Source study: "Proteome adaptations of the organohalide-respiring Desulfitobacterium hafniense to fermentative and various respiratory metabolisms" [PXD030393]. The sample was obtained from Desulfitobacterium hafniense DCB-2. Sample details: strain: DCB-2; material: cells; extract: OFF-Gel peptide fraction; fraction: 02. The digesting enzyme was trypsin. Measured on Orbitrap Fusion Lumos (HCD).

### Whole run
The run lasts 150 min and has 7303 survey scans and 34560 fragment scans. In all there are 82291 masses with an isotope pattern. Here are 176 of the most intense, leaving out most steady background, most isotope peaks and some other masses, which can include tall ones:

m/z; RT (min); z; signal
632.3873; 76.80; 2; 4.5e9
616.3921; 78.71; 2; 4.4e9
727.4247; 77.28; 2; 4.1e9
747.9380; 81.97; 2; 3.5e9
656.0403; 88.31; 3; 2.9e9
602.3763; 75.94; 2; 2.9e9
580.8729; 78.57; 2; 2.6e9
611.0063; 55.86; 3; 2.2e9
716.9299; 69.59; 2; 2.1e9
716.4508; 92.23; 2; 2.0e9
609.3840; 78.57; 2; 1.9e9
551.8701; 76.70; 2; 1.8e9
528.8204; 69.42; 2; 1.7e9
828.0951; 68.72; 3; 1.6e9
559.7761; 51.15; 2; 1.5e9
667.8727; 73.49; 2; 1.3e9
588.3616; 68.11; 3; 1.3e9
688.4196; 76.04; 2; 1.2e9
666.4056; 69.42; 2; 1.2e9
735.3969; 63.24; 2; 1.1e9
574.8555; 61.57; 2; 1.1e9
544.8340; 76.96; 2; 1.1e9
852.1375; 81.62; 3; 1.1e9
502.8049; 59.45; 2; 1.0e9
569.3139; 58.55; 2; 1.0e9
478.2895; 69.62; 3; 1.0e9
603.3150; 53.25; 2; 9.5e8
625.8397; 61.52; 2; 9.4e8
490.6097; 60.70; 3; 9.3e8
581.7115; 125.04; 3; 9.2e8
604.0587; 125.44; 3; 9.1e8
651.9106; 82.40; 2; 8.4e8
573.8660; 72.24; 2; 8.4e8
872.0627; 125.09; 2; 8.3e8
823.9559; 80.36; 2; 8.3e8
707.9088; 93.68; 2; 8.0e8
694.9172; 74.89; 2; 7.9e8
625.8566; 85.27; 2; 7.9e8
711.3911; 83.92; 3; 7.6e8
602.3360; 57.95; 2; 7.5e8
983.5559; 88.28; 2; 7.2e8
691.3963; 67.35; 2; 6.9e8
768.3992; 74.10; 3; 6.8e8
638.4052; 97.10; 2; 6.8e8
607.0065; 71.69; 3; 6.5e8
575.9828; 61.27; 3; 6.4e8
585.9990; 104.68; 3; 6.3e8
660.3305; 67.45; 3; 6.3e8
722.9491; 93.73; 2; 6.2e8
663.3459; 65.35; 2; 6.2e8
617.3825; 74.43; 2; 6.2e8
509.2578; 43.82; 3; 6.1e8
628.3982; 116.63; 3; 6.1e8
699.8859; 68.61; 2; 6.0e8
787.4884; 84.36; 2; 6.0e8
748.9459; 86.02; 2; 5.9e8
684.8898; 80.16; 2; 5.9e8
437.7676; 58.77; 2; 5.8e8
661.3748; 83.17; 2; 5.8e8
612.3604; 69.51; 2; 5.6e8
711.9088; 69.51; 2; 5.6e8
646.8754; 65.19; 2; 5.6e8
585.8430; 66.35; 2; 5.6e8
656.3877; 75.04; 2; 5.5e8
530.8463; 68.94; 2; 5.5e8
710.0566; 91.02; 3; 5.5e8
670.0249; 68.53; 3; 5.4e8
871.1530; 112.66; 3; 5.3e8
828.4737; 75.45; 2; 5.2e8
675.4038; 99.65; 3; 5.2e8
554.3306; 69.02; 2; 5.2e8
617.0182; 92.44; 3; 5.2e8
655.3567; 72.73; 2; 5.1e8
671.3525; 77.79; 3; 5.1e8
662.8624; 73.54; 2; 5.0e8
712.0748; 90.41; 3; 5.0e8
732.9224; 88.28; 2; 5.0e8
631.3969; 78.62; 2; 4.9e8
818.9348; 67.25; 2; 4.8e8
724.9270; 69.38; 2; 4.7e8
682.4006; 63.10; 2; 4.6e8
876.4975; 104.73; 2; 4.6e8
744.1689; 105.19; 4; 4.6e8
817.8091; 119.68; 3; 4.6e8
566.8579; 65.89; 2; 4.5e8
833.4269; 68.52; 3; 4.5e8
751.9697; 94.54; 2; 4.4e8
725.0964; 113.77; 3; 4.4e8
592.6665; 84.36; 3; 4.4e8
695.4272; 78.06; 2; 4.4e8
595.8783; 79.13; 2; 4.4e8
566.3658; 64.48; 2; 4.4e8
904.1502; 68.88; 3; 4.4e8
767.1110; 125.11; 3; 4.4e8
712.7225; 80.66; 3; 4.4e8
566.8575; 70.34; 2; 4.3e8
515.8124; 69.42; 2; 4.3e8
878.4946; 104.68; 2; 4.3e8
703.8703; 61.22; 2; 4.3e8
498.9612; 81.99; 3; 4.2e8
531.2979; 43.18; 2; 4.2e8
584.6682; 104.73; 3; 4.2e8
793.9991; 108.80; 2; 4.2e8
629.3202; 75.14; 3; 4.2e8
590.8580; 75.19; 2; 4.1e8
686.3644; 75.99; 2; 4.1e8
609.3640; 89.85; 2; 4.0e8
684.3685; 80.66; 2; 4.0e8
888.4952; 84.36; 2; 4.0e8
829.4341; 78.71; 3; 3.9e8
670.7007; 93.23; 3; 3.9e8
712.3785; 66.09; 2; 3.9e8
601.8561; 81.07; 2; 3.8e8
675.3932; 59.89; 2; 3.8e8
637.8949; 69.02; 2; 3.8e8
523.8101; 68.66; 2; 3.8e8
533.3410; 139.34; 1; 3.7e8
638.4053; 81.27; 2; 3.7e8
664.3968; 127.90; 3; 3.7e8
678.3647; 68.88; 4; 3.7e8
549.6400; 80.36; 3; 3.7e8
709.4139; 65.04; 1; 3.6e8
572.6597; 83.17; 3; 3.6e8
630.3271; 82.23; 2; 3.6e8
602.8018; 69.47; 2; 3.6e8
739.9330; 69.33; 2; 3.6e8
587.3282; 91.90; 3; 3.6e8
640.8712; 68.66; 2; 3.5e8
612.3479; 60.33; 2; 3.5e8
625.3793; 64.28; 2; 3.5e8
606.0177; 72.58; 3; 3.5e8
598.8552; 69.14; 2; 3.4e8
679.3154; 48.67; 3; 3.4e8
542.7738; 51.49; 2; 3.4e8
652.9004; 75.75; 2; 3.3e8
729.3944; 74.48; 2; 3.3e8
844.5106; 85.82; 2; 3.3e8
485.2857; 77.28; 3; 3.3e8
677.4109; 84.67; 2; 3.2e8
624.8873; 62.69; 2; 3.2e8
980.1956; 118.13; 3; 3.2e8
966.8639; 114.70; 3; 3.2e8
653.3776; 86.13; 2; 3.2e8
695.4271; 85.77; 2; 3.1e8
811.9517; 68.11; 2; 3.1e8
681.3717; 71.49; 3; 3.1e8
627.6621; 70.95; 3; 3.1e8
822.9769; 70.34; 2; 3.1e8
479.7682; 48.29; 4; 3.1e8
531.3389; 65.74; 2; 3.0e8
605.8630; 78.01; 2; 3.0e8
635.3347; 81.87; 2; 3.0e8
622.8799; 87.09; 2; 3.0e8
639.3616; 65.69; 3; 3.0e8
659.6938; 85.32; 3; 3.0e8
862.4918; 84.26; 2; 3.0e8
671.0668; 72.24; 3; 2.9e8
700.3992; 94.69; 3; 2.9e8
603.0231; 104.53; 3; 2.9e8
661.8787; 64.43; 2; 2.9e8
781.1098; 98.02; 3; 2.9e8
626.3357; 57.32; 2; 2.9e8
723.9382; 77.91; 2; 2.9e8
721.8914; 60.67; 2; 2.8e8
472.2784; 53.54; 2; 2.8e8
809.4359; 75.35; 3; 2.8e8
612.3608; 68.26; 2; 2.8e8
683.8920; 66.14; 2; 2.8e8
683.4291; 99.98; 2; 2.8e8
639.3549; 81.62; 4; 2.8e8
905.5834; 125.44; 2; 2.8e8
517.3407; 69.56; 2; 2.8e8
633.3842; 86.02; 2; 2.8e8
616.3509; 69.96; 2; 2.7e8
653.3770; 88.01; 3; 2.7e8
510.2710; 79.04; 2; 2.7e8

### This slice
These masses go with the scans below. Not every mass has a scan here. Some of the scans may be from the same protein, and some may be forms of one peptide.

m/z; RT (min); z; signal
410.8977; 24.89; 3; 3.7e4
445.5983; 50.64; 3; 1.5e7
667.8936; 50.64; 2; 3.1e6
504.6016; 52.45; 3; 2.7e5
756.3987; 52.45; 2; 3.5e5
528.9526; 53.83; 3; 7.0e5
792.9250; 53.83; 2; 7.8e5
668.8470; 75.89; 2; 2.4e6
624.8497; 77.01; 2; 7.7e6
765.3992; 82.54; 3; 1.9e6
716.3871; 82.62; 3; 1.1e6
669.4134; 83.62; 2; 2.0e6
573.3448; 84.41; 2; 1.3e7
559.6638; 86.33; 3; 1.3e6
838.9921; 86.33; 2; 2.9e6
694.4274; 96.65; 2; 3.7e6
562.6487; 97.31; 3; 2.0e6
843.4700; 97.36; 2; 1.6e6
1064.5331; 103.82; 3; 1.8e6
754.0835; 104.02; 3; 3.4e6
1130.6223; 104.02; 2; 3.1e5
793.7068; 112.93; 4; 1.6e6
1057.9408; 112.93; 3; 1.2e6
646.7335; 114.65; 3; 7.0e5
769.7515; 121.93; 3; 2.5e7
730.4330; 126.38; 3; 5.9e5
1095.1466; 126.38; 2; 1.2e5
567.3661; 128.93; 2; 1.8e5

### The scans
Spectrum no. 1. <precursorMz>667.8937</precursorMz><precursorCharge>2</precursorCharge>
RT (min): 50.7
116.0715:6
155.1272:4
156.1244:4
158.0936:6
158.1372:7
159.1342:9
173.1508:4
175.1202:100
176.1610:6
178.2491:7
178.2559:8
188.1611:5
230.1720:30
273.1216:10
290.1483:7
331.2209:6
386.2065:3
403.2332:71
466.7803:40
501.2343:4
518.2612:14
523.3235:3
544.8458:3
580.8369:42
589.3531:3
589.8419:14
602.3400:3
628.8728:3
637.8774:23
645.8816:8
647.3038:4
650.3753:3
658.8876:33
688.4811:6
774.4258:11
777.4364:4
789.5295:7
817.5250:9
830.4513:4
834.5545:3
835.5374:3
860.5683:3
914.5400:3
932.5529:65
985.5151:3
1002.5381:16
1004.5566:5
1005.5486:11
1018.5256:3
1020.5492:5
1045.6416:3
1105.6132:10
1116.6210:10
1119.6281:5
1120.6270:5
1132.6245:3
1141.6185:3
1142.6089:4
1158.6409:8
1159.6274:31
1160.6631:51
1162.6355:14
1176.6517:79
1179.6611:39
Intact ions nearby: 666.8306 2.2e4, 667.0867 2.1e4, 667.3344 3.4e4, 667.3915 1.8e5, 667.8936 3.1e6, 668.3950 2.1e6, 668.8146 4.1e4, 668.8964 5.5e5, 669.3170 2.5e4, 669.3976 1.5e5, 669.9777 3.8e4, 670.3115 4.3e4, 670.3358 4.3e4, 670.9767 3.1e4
Fragment ions: y1-NH3 158.09; y1 175.12; intact tag 230.17; y2-NH3 273.12; y2 290.15; b1 331.22; y3-NH3 386.21; y3 403.23; b4^2 466.78; y4-NH3 501.23; y4 518.26; b5^2 523.32; b6^2 580.84; int K[TMT6plex]ED 602.34; y5 647.30; precursor-H2O^2 658.89; b2 688.48; a3 789.53; b3 817.53; b4-H2O 914.54; b4 932.55; y6 1004.56; b5 1045.64; b6 1160.66
Sequences that fit:
1. [TMT6plex]-TK[TMT6plex]EDIDR | confident, 99%
Protein: Probable glycine dehydrogenase (decarboxylating) subunit 1 (gcvPA, B8FT31)

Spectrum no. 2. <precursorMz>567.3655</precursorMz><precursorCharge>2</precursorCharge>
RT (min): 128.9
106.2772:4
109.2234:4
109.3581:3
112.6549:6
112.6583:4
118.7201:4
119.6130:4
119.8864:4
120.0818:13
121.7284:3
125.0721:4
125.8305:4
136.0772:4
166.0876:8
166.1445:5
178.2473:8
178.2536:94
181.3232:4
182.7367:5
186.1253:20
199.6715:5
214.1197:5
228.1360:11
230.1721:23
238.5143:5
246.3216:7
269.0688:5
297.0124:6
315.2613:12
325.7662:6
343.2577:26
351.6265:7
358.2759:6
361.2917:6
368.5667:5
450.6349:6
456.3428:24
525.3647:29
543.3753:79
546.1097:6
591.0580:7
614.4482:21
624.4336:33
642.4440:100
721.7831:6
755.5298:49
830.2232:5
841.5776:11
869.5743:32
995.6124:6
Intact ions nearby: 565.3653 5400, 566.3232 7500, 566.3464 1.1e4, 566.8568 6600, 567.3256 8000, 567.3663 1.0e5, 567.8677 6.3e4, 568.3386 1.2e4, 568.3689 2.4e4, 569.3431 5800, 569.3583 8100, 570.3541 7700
Fragment ions: imm. F 120.08; y1 166.09; int NV-CO 186.13; int NV 214.12; int IN 228.14; intact tag 230.17; a1 315.26; b1 343.26; b2 456.34; b3-H2O 525.36; b3 543.38; a4 614.45; b4-H2O 624.43; b4 642.44; b5 755.53; a6 841.58; b6 869.57
Sequences that fit:
1. [TMT6plex]-LISVINVF | confident, 99%
Protein: Glycosyl transferase family 2 (Dhaf_4180, B8FTU6)

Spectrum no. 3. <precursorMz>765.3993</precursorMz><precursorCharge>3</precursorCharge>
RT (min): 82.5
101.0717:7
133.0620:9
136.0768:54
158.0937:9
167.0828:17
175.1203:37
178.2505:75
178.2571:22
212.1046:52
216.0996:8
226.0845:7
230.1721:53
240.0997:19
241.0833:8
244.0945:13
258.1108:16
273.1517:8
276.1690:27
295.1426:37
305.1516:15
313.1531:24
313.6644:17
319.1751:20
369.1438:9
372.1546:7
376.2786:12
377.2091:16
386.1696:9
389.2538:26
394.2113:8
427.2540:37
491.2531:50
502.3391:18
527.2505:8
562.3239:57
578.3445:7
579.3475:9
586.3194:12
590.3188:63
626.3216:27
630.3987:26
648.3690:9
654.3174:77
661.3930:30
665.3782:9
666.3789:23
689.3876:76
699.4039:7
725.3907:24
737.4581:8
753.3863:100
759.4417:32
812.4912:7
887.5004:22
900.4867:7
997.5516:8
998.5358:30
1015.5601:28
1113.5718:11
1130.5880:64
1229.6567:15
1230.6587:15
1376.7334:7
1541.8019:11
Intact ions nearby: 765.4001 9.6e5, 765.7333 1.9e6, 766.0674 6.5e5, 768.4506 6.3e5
Fragment ions: imm. Q 101.07; imm. Y 136.08; y1-NH3 158.09; y1 175.12; int PN 212.10; int NT 216.10; intact tag 230.17; int QE-H2O 240.10; int DQ 244.09; int QE 258.11; y2 276.17; int PNT-H2O 295.14; int PNT 313.15; int DQQ 372.15; b1 377.21; int QQE 386.17; y3 389.25; b2-CH4SO 427.25; b2 491.25; y4 502.34; int PNTVD 527.25; b3-CH4SO 590.32; a3 626.32; y5 630.40; b3 654.32; b4-CH4SO 689.39; a4 725.39; b4 753.39; y6 759.44; y7 887.50; b6-CH4SO 900.49; y8-H2O 997.55; y8-NH3 998.54; y8 1015.56; y9-NH3 1113.57; y9 1130.59; y10 1229.66; y10 isotope 1230.66; y13 1541.80
Sequences that fit:
1. [TMT6plex]-M[Oxidation]NYVPNTVDQQEQILTR | confident, 99%
Protein: Probable glycine dehydrogenase (decarboxylating) subunit 1 (gcvPA, B8FT31)

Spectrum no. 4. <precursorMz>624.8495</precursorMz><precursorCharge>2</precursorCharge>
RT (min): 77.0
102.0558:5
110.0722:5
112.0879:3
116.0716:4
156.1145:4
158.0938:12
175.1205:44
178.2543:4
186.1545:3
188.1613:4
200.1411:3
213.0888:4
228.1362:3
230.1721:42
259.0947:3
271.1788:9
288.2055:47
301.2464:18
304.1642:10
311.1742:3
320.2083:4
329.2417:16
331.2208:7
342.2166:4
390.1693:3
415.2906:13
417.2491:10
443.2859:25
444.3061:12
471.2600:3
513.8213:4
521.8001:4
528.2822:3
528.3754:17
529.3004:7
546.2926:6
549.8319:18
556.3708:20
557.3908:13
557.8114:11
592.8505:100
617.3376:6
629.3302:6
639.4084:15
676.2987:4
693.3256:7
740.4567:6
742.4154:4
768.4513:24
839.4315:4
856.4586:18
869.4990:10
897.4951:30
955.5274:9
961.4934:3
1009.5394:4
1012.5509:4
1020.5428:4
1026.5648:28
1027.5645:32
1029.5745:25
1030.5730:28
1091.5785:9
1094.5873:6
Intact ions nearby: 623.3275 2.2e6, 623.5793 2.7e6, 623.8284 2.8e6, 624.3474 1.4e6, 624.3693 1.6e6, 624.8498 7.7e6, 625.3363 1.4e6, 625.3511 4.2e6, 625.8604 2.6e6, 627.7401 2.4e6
Fragment ions: imm. E 102.06; imm. R-NH3 112.09; y1-NH3 158.09; y1 175.12; intact tag 230.17; y2-NH3 271.18; y2 288.21; a1 301.25; b1 329.24; a2 415.29; y3 417.25; b2 443.29; y4-H2O 528.28; a3 528.38; y4 546.29; b3 556.37; precursor-CH4SO^2 592.85; y5-CH4SO 629.33; b4-CH4SO 639.41; y5-NH3 676.30; y5 693.33; y6-CH4SO 742.42; b5-CH4SO 768.45; y7-CH4SO 856.46; b6-CH4SO 897.50; b6 961.49
Sequences that fit:
1. [TMT6plex]-VNLM[Oxidation]EELR | confident, 99%
Protein: Signal recognition particle receptor FtsY (ftsY, B8FRM3)

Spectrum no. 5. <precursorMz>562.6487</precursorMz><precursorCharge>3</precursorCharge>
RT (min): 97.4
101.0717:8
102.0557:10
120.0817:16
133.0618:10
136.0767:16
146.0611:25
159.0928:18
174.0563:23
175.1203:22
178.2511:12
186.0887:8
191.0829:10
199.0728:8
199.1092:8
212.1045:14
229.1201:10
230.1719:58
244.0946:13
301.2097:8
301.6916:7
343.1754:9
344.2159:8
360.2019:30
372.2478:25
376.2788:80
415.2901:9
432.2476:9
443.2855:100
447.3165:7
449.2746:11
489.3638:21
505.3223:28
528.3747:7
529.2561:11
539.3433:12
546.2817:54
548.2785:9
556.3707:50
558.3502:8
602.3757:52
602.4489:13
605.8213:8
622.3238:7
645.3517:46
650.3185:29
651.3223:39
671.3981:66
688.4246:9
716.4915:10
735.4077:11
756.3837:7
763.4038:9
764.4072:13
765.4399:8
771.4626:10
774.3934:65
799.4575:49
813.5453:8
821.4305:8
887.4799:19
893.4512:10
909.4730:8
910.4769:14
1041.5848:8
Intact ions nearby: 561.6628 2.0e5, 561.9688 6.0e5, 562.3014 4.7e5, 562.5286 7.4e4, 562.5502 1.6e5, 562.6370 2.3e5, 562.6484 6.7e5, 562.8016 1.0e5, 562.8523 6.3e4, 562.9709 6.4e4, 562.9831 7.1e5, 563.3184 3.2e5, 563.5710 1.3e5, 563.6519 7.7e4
Fragment ions: imm. Q 101.07; imm. E 102.06; imm. W 159.09; y1 175.12; int GQ 186.09; int ID 229.12; intact tag 230.17; int DQ 244.09; b1 301.21; y3-NH3 343.18; y3 360.20; b2 372.25; a3 415.29; b3 443.29; a4 528.37; y4-NH3 529.26; y4 546.28; b4 556.37; y10^2 622.32; y5 645.35; b5 671.40; y6-H2O 756.38; a6 771.46; y6 774.39; b6 799.46; y7 887.48; b8 1041.58
Sequences that fit:
1. [TMT6plex]-AAAIDQLEVWGQR | confident, 99%
Protein: Signal recognition particle receptor FtsY (ftsY, B8FRM3)

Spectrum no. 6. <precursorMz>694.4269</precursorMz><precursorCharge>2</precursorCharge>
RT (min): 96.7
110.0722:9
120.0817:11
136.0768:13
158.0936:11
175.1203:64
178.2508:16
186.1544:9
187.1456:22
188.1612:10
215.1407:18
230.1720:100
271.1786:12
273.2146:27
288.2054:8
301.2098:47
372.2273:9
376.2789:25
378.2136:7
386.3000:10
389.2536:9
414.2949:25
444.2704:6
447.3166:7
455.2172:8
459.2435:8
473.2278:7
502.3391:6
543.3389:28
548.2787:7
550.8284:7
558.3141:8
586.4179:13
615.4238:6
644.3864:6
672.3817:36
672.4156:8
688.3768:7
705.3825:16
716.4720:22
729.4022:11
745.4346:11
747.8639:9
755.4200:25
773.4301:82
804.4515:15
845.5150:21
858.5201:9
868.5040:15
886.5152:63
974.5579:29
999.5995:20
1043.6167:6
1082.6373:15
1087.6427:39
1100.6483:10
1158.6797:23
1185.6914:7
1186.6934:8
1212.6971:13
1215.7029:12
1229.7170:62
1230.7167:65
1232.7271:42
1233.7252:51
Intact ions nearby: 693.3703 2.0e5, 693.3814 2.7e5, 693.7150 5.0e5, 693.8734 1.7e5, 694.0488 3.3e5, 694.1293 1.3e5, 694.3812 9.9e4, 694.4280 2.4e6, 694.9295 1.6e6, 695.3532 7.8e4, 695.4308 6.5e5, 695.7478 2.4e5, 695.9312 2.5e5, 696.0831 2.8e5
Fragment ions: y1-NH3 158.09; y1 175.12; int TL-CO 187.15; int TL 215.14; intact tag 230.17; y2-NH3 271.18; a1 273.21; y2 288.21; b1 301.21; y3-NH3 372.23; a2 386.30; y3 389.25; b2 414.29; int IEET 473.23; y4 502.34; b3 543.34; y5 615.42; a4 644.39; b4 672.38; y6 716.47; a5 745.43; b5-H2O 755.42; b5 773.43; y7 845.52; a6 858.52; b6-H2O 868.50; b6 886.52; y8 974.56; b7 999.60; b8-H2O 1082.64; y9 1087.64; b8 1100.65
Sequences that fit:
1. [TMT6plex]-AIEETLITIR | confident, 99%
Protein: Amidohydrolase (Dhaf_4224, B8FUG1)

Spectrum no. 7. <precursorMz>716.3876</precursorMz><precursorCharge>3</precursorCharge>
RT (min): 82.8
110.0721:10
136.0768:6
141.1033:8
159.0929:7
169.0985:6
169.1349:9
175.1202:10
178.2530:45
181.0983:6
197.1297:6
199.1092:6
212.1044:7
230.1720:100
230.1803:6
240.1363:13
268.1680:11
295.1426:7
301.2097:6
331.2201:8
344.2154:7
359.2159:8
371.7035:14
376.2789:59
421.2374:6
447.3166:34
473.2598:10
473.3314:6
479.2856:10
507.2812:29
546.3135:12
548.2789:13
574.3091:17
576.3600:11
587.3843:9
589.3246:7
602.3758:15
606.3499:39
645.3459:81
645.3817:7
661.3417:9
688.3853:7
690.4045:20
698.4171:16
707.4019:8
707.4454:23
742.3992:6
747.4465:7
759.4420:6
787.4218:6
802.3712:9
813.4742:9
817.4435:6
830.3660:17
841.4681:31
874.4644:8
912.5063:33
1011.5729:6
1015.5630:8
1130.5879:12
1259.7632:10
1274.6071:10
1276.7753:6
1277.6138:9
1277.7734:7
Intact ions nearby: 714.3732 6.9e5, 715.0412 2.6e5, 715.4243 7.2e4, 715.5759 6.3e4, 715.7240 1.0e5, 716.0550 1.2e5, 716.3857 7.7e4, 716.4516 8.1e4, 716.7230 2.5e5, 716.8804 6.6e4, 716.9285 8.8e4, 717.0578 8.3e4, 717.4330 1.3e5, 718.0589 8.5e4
Relative to scan 3, this peptide measures about 147.04 Da lighter. Recurring here: that scan's y1, y6, y8 and y9. Shifted by that mass: that scan's b2 to 344.22 (b1 here), b3 to 507.28 (b2 here), b4 to 606.35 (b3 here).
Fragment ions: imm. Y 136.08; y1 175.12; intact tag 230.17; b1 344.22; a2 479.29; b2 507.28; b3-NH3 589.32; b3 606.35; y6 759.44; b5 817.44; y8 1015.56; y9 1130.59
Sequences that fit:
1. [TMT6plex]-NYVPNTVDQQEQILTR | probable, 95%
Protein: Probable glycine dehydrogenase (decarboxylating) subunit 1 (gcvPA, B8FT31)

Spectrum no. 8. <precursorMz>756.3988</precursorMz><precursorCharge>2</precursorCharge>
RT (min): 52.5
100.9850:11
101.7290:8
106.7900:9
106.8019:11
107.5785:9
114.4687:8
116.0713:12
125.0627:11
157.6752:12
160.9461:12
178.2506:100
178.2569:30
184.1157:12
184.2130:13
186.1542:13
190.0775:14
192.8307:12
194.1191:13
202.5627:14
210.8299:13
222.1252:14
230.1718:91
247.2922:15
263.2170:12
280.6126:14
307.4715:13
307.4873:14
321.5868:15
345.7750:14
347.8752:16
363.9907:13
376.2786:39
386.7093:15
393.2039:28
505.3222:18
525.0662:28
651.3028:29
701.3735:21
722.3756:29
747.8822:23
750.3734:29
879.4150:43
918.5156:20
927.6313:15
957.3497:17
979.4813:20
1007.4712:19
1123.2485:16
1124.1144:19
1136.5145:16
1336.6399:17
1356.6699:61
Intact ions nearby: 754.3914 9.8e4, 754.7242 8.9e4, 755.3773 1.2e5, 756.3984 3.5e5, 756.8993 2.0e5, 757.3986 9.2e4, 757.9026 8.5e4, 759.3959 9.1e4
Fragment ions: intact tag 230.17; y1 376.28; b1 393.20; y2 505.32; b4 651.30; a5 722.38; precursor-NH3^2 747.88; b5 750.37; b6 879.42; y6 918.52; a7 979.48; b7 1007.47; b8 1136.51
Sequences that fit:
1. [TMT6plex]-M[Dioxidation]NSGVEQEK[TMT6plex] | probable, 90%
Protein: Cytochrome c nitrate reductase, small subunit (Dhaf_4235, B8FUH2)

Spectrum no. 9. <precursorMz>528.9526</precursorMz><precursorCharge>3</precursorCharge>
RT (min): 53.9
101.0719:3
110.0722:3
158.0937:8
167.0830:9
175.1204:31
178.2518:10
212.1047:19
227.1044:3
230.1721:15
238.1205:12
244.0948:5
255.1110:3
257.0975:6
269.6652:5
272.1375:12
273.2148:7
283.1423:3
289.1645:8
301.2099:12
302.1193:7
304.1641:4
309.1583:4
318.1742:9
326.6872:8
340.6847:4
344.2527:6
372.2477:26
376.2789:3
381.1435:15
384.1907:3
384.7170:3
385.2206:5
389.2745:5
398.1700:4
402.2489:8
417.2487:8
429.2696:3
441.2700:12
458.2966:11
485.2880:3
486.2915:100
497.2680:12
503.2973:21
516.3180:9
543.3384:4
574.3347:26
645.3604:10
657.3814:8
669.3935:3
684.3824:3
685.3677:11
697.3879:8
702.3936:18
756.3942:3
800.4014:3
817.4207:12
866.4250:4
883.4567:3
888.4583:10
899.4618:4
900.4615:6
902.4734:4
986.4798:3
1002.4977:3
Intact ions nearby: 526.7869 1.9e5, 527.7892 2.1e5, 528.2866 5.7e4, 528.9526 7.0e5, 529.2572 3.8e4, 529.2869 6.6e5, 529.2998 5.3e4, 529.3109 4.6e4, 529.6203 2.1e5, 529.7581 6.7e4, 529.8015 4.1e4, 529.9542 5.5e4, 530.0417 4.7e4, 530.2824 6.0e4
Fragment ions: imm. Q 101.07; y1-NH3 158.09; y1 175.12; int NP 212.10; intact tag 230.17; int DQ 244.09; y2-NH3 272.14; a1 273.21; int ANP 283.14; y2 289.16; b1 301.21; a2 344.25; b2 372.25; y3-NH3 385.22; int PNAD 398.17; y3 402.25; a3 458.30; y4-H2O 485.29; b3 486.29; y4 503.30; y5 574.33; a5 669.39; y6-H2O 684.38; y6-NH3 685.37; b5 697.39; y6 702.39; y7-NH3 800.40; y7 817.42; b7-NH3 866.43; b7 883.46; y8 888.46; y9 1002.50
Sequences that fit:
1. [TMT6plex]-AANPNADQATLNR | confident, 99%
Protein: Glycosyl transferase family 2 (Dhaf_4180, B8FTU6)

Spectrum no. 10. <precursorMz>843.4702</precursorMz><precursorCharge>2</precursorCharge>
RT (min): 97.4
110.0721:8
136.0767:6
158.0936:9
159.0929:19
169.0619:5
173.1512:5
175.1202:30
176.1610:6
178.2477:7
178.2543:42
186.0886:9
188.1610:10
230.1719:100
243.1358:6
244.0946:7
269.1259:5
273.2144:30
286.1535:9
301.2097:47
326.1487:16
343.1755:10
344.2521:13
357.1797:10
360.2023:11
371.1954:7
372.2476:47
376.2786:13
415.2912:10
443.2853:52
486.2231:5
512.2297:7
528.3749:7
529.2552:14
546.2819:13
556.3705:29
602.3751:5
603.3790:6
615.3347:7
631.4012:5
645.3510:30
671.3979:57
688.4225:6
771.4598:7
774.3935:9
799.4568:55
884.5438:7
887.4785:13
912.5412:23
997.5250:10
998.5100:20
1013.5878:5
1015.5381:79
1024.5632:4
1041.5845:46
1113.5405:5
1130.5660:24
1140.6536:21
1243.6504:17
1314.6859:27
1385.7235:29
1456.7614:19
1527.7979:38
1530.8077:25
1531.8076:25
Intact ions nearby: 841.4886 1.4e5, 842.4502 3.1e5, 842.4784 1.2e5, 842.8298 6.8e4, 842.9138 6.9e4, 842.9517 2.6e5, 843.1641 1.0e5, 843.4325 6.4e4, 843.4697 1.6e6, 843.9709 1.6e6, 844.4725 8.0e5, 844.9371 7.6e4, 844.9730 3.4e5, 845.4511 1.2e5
Same neutral mass as scan 5, at another charge and at about the same time. Shared peaks include that scan's b6, b8, y1, y3, y4, y5, y6 and y7.
Fragment ions: y1-NH3 158.09; imm. W 159.09; y1 175.12; int GQ 186.09; intact tag 230.17; int LE 243.14; int DQ 244.09; a1 273.21; y2-NH3 286.15; b1 301.21; y3-NH3 343.18; a2 344.25; int IDQ 357.18; y3 360.20; int QLE 371.20; b2 372.25; a3 415.29; b3 443.29; int DQLE 486.22; a4 528.37; y4-NH3 529.26; y4 546.28; b4 556.37; y5 645.35; b5 671.40; a6 771.46; y6 774.39; b6 799.46; a7 884.54; y7 887.48; b7 912.54; y8-H2O 997.53; y8-NH3 998.51; a8 1013.59; y8 1015.54; b8-NH3 1024.56; b8 1041.58; y9-NH3 1113.54; y9 1130.57; b9 1140.65; y10 1243.65; y11 1314.69; y12 1385.72
Sequences that fit:
1. [TMT6plex]-AAAIDQLEVWGQR | confident, 99%
Protein: Signal recognition particle receptor FtsY (ftsY, B8FRM3)

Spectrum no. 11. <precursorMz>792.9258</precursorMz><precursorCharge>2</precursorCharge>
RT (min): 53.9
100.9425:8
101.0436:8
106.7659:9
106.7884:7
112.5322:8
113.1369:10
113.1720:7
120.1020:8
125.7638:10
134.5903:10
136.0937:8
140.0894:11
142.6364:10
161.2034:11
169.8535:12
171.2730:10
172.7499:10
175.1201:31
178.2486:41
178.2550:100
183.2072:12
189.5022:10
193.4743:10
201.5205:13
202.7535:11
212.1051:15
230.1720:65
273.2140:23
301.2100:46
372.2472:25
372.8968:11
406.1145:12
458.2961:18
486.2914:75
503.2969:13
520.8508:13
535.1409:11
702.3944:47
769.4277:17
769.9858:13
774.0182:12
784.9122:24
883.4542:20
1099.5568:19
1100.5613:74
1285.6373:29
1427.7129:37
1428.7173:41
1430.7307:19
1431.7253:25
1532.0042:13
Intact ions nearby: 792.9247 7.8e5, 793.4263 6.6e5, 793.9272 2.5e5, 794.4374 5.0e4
Same neutral mass as scan 9, at another charge and at about the same time. Shared peaks include scan 9's b1, b2, b3, b7, y1, y4 and y6.
Fragment ions: y1 175.12; intact tag 230.17; a1 273.21; b1 301.21; b2 372.25; a3 458.30; b3 486.29; y4 503.30; y6 702.39; b7 883.45; y10 1099.56
Sequences that fit:
1. [TMT6plex]-AANPNADQATLNR | confident, 99%
Protein: Glycosyl transferase family 2 (Dhaf_4180, B8FTU6)

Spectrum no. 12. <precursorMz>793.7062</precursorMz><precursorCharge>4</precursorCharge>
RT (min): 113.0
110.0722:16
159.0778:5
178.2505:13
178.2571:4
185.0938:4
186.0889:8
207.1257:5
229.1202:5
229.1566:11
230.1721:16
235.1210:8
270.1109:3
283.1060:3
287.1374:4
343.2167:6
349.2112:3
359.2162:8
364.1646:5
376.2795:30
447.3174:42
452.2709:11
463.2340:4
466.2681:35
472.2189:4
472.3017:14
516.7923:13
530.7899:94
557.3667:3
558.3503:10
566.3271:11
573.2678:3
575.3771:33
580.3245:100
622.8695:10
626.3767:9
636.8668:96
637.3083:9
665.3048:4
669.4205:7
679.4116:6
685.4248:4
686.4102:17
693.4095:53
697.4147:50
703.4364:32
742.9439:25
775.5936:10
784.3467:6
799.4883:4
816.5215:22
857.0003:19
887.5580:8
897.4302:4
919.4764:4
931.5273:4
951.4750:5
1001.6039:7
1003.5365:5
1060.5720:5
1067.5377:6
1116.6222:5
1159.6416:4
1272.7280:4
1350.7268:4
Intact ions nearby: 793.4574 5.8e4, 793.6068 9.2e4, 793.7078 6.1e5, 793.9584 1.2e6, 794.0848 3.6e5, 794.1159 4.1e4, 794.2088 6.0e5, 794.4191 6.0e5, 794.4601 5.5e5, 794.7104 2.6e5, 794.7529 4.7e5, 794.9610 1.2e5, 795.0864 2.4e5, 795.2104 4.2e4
Fragment ions: imm. H 110.07; int TG 159.08; int GQ 186.09; int PH-CO 207.13; int EV 229.12; intact tag 230.17; int PH 235.12; int TGQ 287.14; b1 359.22; int PHE 364.16; y1 376.28; y2 447.32; int PHEV 463.23; b7^2 466.27; b2 472.30; b8^2 530.79; y3-H2O 557.37; y3-NH3 558.35; y3 575.38; b9^2 580.32; b4 626.38; b10^2 636.87; a5 669.42; y4-H2O 685.42; y4-NH3 686.41; b11^2 693.41; b5 697.41; y4 703.44; b12^2 742.94; b13^2 799.49; y5 816.52; b14^2 857.00; y6 887.56; b7 931.53; y7 1001.60; b8 1060.57; b9 1159.64; b10 1272.73
Sequences that fit:
1. [TMT6plex]-EIPGAPHEVLLVLDATTGQNALQQAK[TMT6plex] | confident, 99%
Protein: Signal recognition particle receptor FtsY (ftsY, B8FRM3)

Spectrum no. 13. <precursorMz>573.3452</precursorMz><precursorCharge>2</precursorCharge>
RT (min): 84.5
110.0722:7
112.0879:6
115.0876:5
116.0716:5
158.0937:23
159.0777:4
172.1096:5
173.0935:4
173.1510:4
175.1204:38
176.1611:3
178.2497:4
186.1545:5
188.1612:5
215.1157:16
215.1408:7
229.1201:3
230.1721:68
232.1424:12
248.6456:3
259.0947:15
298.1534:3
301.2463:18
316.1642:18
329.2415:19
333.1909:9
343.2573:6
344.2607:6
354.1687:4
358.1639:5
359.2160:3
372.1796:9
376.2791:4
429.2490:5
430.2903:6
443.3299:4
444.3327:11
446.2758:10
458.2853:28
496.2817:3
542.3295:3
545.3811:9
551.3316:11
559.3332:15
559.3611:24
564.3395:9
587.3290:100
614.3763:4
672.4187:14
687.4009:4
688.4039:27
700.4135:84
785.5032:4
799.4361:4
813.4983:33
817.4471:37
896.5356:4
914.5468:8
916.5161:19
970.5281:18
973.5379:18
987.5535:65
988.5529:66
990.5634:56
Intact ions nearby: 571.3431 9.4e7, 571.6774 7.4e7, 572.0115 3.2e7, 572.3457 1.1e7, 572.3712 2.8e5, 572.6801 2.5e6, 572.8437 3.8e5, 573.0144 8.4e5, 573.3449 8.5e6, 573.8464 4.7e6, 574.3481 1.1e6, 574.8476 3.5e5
Fragment ions: imm. R-NH3 112.09; y1-NH3 158.09; int TG 159.08; y1 175.12; y2-NH3 215.12; int LT 215.14; intact tag 230.17; y2 232.14; int EE 259.09; a1 301.25; y3-NH3 316.16; b1 329.24; y3 333.19; int EEI-H2O 354.17; int EEI 372.18; y4-NH3 429.25; a2 430.29; y4 446.28; b2 458.29; y5-NH3 542.33; a3 559.33; y5 559.36; precursor-H2O^2 564.34; b3 587.33; a4 672.42; y6 688.40; b4 700.41; a5 785.50; y7-H2O 799.44; b5 813.50; y7 817.45; b6-H2O 896.54; b6 914.55
Sequences that fit:
1. [TMT6plex]-VEEILTGR | confident, 99%
Protein: Signal recognition particle receptor FtsY (ftsY, B8FRM3)

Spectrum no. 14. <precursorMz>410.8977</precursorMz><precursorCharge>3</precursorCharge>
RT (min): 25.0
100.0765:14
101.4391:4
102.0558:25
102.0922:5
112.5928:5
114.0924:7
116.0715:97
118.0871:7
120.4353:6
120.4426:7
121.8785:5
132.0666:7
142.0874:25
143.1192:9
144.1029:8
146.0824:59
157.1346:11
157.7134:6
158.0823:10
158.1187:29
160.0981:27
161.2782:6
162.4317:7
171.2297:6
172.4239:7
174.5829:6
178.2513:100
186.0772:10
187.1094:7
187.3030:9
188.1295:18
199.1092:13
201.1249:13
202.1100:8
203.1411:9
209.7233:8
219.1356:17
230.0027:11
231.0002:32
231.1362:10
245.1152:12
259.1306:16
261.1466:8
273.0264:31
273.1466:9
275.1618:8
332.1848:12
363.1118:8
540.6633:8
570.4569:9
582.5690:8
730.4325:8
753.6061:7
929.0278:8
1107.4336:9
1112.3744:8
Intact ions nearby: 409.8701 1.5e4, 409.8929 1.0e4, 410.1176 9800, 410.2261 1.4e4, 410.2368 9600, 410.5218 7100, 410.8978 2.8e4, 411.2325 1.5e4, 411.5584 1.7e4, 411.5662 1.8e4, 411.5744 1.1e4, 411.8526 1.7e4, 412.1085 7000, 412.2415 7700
Fragment ions: none made
Sequences that fit: none found

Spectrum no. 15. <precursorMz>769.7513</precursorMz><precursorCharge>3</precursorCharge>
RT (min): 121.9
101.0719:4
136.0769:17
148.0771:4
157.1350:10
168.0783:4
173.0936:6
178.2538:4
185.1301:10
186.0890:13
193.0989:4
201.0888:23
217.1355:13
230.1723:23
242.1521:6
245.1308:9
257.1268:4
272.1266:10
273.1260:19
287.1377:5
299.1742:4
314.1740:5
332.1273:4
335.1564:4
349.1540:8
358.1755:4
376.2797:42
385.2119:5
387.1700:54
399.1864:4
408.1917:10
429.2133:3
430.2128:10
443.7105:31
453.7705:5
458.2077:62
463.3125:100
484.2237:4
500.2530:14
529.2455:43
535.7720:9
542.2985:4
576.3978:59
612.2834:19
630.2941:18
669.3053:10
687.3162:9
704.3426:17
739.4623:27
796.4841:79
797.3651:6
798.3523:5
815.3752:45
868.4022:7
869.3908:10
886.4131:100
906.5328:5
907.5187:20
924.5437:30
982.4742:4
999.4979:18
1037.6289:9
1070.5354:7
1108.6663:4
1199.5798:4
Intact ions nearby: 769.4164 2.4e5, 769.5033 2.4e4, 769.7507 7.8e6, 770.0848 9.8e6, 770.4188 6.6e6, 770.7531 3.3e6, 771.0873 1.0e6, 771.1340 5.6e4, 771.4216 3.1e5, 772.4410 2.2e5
Fragment ions: none made
Sequences that fit: unidentified

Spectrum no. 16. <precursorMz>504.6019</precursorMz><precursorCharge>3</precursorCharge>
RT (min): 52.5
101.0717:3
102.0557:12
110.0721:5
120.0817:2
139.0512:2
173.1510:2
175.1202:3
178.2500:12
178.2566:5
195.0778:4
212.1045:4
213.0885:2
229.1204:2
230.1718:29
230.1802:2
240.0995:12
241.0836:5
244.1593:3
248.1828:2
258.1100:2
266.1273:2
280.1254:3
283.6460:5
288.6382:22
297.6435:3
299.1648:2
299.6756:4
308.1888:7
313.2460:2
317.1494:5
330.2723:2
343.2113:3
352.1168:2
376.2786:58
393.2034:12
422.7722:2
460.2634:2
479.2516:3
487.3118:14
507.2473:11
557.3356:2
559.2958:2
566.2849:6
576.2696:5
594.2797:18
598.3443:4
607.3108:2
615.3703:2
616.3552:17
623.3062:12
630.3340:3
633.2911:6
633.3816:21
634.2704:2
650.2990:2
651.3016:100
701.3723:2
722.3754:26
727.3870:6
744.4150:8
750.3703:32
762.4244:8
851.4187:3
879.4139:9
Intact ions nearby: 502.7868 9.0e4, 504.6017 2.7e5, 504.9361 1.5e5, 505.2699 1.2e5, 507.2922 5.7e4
Same neutral mass as scan 8, in a different charge state and at about the same time. The peaks in common include scan 8's b1, b4, b5, b6 and y1.
Fragment ions: imm. Q 101.07; imm. E 102.06; int VE 229.12; intact tag 230.17; int EQ-H2O 240.10; y2-H2O^2 244.16; int EQ 258.11; y3-H2O^2 308.19; y1 376.28; b1 393.20; a2 479.25; y2-H2O 487.31; b2 507.25; a3 566.28; b3-H2O 576.27; b3 594.28; y3-H2O 615.37; y3-NH3 616.36; a4 623.31; b4-H2O 633.29; y3 633.38; b4-NH3 634.27; b4 651.30; a5 722.38; y4-H2O 744.42; b5 750.37; y4 762.42; a6 851.42; b6 879.41
Sequences that fit:
1. [TMT6plex]-M[Dioxidation]NSGVEQEK[TMT6plex] | probable, 90%
Protein: Cytochrome c nitrate reductase, small subunit (Dhaf_4235, B8FUH2)

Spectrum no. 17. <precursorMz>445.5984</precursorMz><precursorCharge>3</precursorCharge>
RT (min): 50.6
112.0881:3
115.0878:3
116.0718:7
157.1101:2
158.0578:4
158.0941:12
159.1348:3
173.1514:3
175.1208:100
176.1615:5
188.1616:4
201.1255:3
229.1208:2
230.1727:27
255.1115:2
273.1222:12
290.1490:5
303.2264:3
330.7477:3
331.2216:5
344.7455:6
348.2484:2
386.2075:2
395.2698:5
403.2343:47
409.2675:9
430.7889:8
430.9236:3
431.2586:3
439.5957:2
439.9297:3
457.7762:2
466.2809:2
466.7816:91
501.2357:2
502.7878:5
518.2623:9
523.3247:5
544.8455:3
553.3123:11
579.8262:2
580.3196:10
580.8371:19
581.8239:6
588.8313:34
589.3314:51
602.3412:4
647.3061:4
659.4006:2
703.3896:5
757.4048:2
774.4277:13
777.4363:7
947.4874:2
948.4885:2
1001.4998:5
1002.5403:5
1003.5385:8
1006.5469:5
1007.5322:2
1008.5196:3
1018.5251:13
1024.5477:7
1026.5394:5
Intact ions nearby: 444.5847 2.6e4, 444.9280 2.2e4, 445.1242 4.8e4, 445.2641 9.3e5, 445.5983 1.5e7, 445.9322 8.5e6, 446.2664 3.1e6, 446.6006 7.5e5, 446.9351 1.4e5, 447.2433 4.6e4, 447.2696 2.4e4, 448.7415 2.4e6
The same neutral mass as scan 1, in a different charge state and at about the same time. Recurring here: that scan's b4^2, b5^2, b6^2, y1, y2, y3, y4 and y5.
Fragment ions: imm. R-NH3 112.09; y1-H2O 157.11; y1-NH3 158.09; y1 175.12; int DI-CO 201.13; int DI 229.12; intact tag 230.17; y2-NH3 273.12; y2 290.15; a1 303.23; b1 331.22; b2^2 344.75; y3-NH3 386.21; y3 403.23; b3^2 409.27; precursor-H2O^3 439.60; precursor-H2O^3 isotope 439.93; b4-H2O^2 457.78; b4^2 466.78; y4-NH3 501.24; y6^2 502.79; y4 518.26; b5^2 523.32; b6^2 580.84; int K[TMT6plex]ED 602.34; y5 647.31
Sequences that fit:
1. [TMT6plex]-TK[TMT6plex]EDIDR | confident, 99%
Protein: Probable glycine dehydrogenase (decarboxylating) subunit 1 (gcvPA, B8FT31)

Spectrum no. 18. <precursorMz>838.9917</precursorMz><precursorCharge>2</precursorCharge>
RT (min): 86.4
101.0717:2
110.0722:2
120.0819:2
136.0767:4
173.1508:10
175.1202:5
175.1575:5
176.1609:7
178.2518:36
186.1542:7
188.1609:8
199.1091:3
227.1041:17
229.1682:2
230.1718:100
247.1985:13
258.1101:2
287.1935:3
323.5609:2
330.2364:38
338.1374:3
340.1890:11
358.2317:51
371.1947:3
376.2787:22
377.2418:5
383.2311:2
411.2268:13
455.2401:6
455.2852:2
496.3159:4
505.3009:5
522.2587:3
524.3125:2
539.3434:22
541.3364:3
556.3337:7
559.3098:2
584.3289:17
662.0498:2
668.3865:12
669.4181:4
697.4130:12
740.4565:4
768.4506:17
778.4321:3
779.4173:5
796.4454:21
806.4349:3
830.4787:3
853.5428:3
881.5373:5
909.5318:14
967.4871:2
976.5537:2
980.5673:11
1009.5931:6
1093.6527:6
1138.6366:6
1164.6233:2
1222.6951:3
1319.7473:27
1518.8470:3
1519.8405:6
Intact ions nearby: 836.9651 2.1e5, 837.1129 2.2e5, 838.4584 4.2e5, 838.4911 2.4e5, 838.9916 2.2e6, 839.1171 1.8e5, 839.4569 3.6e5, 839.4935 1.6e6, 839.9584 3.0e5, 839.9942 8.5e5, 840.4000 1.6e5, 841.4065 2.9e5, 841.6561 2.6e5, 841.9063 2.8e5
Fragment ions: imm. Q 101.07; imm. Y 136.08; int PE-CO 199.11; int PE 227.10; intact tag 230.17; int QE 258.11; a1 330.24; int PEL 340.19; b1 358.23; int LQE 371.19; y1 376.28; int PELA 411.23; b2 455.29; int PELAL 524.31; y2 539.34; a3 556.33; b3 584.33; y3 668.39; a4 669.42; b4 697.41; a5 740.46; b5 768.45; y4-H2O 778.43; y4-NH3 779.42; y4 796.45; precursor-NH3^2 830.48; a6 853.54; b6 881.54; y5 909.53; y6 980.57; b7 1009.59; y7 1093.65; b8 1138.64; y8 1222.70; y9 1319.75
Sequences that fit:
1. [TMT6plex]-QPELALQEYK[TMT6plex] | confident, 99%
Protein: Amidohydrolase (Dhaf_4224, B8FUG1)

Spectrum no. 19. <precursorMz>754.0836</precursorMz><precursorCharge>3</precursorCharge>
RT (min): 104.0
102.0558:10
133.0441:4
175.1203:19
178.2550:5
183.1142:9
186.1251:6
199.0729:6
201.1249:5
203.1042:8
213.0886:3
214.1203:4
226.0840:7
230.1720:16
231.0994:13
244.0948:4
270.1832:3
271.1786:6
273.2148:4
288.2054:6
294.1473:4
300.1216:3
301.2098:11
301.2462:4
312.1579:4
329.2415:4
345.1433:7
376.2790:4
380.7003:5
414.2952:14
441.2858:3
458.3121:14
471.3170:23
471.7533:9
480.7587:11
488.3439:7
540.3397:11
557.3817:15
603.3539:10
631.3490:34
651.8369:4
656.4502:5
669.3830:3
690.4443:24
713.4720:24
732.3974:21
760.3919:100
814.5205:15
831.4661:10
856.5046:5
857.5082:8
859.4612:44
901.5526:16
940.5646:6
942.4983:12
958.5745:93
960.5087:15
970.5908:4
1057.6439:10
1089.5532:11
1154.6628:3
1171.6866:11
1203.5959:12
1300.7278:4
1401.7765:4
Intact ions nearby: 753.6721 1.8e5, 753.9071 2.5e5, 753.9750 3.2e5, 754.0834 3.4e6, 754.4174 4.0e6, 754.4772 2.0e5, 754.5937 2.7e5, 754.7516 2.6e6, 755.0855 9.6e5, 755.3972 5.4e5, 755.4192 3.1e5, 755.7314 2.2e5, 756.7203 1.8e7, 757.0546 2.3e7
Fragment ions: imm. E 102.06; imm. C(cam) 133.04; y1 175.12; int VT-H2O 183.11; int NV-CO 186.13; int VT 201.12; int TE-CO 203.10; int TE-H2O 213.09; int NV 214.12; int EN-H2O 226.08; intact tag 230.17; int TE 231.10; int EN 244.09; int VGL 270.18; y2-NH3 271.18; a1 273.21; y2 288.21; b1 301.21; int TEN 345.14; b2 414.30; y4-NH3 441.29; y4 458.31; b3 471.32; y5 557.38; a4 603.35; b4 631.35; y6 656.45; y7 713.47; a5 732.40; b5 760.39; y8 814.52; a6 831.47; b6 859.46; y9 901.55; y10-H2O 940.56; b7-H2O 942.50; y10 958.57; b7 960.51; y11 1057.64; b8 1089.55; y12-NH3 1154.66; y12 1171.69; b9 1203.60; y13 1300.73; y14 1401.78
Sequences that fit:
1. [TMT6plex]-ALGC[Carbamidomethyl]EVTENVGSTGVVGLLR | confident, 99%
Protein: Amidohydrolase (Dhaf_4224, B8FUG1)

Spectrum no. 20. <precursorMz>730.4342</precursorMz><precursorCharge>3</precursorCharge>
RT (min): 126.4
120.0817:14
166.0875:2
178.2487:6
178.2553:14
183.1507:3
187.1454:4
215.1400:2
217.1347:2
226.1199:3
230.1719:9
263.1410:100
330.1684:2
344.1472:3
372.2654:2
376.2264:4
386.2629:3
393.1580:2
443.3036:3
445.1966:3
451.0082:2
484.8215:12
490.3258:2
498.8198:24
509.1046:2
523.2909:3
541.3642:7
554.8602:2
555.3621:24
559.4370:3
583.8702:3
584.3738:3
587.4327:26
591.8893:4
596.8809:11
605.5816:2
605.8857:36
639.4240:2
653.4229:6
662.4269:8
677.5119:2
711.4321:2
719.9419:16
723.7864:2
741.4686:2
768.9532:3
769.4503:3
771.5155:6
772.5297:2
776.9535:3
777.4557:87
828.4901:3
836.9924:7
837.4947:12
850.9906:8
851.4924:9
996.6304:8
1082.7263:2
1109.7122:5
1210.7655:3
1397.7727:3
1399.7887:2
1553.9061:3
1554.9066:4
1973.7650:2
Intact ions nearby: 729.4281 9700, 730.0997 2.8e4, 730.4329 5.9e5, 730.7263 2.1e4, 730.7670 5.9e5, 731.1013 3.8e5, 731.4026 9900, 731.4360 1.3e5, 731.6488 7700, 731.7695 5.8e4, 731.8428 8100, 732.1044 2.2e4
Fragment ions: imm. F 120.08; y1 166.09; int LT-CO 187.15; int LT 215.14; int PQ 226.12; intact tag 230.17; y2 263.14; int TID 330.17; int IDD 344.15; y3 376.23; b3^2 386.26; int TIDD 445.20; b5^2 498.82; int PSPQL 523.29; b6^2 555.36; a1 559.44; b1 587.43; b7-H2O^2 596.88; b7^2 605.89; b8-H2O^2 653.42; b8^2 662.43; b9-NH3^2 711.43; b9^2 719.94; b3 771.52; b10^2 777.46; b11^2 850.99; b11^2 isotope 851.49; b5 996.63; b6 1109.71; b7 1210.77; b10 1553.91; b10 isotope 1554.91
Sequences that fit:
1. [TMT6plex]-K[TMT6plex]PSPQLTIDDFILPF | confident, 99%
Protein: Transposase (Dhaf_4186, B8FTV1)

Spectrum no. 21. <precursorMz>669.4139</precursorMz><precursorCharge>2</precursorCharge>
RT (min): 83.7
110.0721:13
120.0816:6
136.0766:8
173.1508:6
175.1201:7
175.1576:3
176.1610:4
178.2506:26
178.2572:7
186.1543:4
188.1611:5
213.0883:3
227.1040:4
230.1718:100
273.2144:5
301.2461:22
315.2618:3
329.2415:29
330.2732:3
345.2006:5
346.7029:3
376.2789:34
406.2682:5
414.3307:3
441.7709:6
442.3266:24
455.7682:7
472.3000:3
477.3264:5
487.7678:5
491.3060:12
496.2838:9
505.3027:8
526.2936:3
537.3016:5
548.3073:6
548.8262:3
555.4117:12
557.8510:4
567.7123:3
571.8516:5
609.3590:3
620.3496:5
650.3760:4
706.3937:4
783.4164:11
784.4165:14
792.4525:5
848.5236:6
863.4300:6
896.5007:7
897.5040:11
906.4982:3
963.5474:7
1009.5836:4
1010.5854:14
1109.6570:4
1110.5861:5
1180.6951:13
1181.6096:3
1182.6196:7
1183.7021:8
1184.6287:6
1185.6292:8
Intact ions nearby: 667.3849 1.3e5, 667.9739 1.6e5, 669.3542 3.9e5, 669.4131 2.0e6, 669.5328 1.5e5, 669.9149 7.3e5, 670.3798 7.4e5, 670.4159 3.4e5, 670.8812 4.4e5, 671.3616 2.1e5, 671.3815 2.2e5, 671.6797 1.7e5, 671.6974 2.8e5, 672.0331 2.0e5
Fragment ions: imm. Y 136.08; intact tag 230.17; a1 301.25; b1 329.24; y1 376.28; a2 414.33; b2 442.33; y2 491.31; b3 555.41; y3 620.35; y4 783.42; y5 896.50; y6 1009.58
Sequences that fit:
1. [TMT6plex]-VIIYEDK[TMT6plex] | confident, 99%
Protein: Addiction module toxin RelE (Dhaf_1441, B8FNX0)

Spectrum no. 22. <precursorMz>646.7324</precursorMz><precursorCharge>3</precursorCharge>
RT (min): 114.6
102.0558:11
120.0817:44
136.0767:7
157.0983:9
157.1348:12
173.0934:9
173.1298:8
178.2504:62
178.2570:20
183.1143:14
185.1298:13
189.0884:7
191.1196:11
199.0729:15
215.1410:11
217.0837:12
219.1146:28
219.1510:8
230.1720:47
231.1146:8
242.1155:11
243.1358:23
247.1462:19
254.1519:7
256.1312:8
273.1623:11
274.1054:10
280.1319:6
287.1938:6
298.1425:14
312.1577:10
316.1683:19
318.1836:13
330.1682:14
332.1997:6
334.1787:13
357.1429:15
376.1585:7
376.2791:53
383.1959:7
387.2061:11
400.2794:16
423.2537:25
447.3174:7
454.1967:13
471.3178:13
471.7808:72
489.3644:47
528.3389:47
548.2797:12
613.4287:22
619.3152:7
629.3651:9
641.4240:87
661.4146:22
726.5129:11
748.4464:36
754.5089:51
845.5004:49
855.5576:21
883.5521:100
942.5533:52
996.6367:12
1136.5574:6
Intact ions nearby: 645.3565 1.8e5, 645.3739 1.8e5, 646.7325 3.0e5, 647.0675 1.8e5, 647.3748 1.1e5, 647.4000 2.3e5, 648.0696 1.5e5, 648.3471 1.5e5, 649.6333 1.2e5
Fragment ions: imm. E 102.06; int LA-CO 157.13; int LA 185.13; int LE-CO 215.14; intact tag 230.17; int PSG 242.12; int LE 243.14; b1 287.19; int PSGD 357.14; y1 376.28; b2 400.28; y6^2 423.25; int PPSGD 454.20; b3 471.32; y7^2 471.78; y2 489.36; b4 528.34; a5 613.43; b5 641.42; y4 661.41; a6 726.51; y5 748.45; b6 754.51; y6 845.50; a7 855.56; b7 883.55; y7 942.55; b8 996.64
Sequences that fit:
1. [TMT6plex]-GLAGLLEIPPSGDIK[TMT6plex] | confident, 99%
Protein: Plasmid stabilization system (Dhaf_3697, B8FR26)

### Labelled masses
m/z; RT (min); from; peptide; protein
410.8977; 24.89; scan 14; unassigned; -
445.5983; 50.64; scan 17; [TMT6plex]-TK[TMT6plex]EDIDR; gcvPA
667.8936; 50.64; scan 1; [TMT6plex]-TK[TMT6plex]EDIDR; gcvPA
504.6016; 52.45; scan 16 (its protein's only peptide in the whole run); [TMT6plex]-M[Dioxidation]NSGVEQEK[TMT6plex]; Cytochrome c nitrate reductase, small subunit (B8FUH2) (rests on one peptide)
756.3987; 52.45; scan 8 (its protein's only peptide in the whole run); [TMT6plex]-M[Dioxidation]NSGVEQEK[TMT6plex]; Cytochrome c nitrate reductase, small subunit (B8FUH2) (rests on one peptide)
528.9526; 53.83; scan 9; [TMT6plex]-AANPNADQATLNR; Glycosyl transferase family 2 (B8FTU6)
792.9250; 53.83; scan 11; [TMT6plex]-AANPNADQATLNR; Glycosyl transferase family 2 (B8FTU6)
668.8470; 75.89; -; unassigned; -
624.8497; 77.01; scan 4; [TMT6plex]-VNLM[Oxidation]EELR; ftsY
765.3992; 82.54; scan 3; [TMT6plex]-M[Oxidation]NYVPNTVDQQEQILTR; gcvPA
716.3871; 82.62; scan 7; [TMT6plex]-NYVPNTVDQQEQILTR; gcvPA
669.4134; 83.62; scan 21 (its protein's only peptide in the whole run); [TMT6plex]-VIIYEDK[TMT6plex]; Addiction module toxin RelE (B8FNX0) (rests on one peptide)
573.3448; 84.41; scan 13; [TMT6plex]-VEEILTGR; ftsY
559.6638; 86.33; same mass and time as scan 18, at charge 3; [TMT6plex]-QPELALQEYK[TMT6plex]; Amidohydrolase (B8FUG1)
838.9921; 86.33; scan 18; [TMT6plex]-QPELALQEYK[TMT6plex]; Amidohydrolase (B8FUG1)
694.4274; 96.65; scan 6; [TMT6plex]-AIEETLITIR; Amidohydrolase (B8FUG1)
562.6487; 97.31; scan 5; [TMT6plex]-AAAIDQLEVWGQR; ftsY
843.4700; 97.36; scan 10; [TMT6plex]-AAAIDQLEVWGQR; ftsY
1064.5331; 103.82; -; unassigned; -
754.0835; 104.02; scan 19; [TMT6plex]-ALGC[Carbamidomethyl]EVTENVGSTGVVGLLR; Amidohydrolase (B8FUG1)
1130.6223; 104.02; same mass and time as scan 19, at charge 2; [TMT6plex]-ALGC[Carbamidomethyl]EVTENVGSTGVVGLLR; Amidohydrolase (B8FUG1)
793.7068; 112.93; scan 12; [TMT6plex]-EIPGAPHEVLLVLDATTGQNALQQAK[TMT6plex]; ftsY
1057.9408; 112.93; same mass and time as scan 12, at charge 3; [TMT6plex]-EIPGAPHEVLLVLDATTGQNALQQAK[TMT6plex]; ftsY
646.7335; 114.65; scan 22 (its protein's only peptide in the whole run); [TMT6plex]-GLAGLLEIPPSGDIK[TMT6plex]; Plasmid stabilization system (B8FR26) (rests on one peptide)
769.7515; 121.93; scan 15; unassigned; -
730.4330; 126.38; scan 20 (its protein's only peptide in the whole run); [TMT6plex]-K[TMT6plex]PSPQLTIDDFILPF; Transposase (B8FTV1) (rests on one peptide)
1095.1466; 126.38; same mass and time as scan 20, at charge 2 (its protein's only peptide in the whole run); [TMT6plex]-K[TMT6plex]PSPQLTIDDFILPF; Transposase (B8FTV1) (rests on one peptide)
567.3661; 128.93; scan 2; [TMT6plex]-LISVINVF; Glycosyl transferase family 2 (B8FTU6)

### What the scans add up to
- Scans 1, 3, 7 and 17: 3 peptides of Probable glycine dehydrogenase (decarboxylating) subunit 1 (gcvPA, B8FT31). These scans cover residues 1-17 and 431-437 of its 446 residues.
- Scans 2, 9 and 11: 2 peptides of Glycosyl transferase family 2 (Dhaf_4180, B8FTU6). These scans cover residues 200-207 and 481-493 of its 506 residues.
- Scans 4, 5, 10, 12 and 13: 4 peptides of Signal recognition particle receptor FtsY (ftsY, B8FRM3). These scans cover residues 30-37, 150-162, 207-214 and 223-248 of its 320 residues.
- Scans 6, 18 and 19: 3 peptides of Amidohydrolase (Dhaf_4224, B8FUG1). These scans cover residues 11-20, 26-35 and 46-65 of its 391 residues.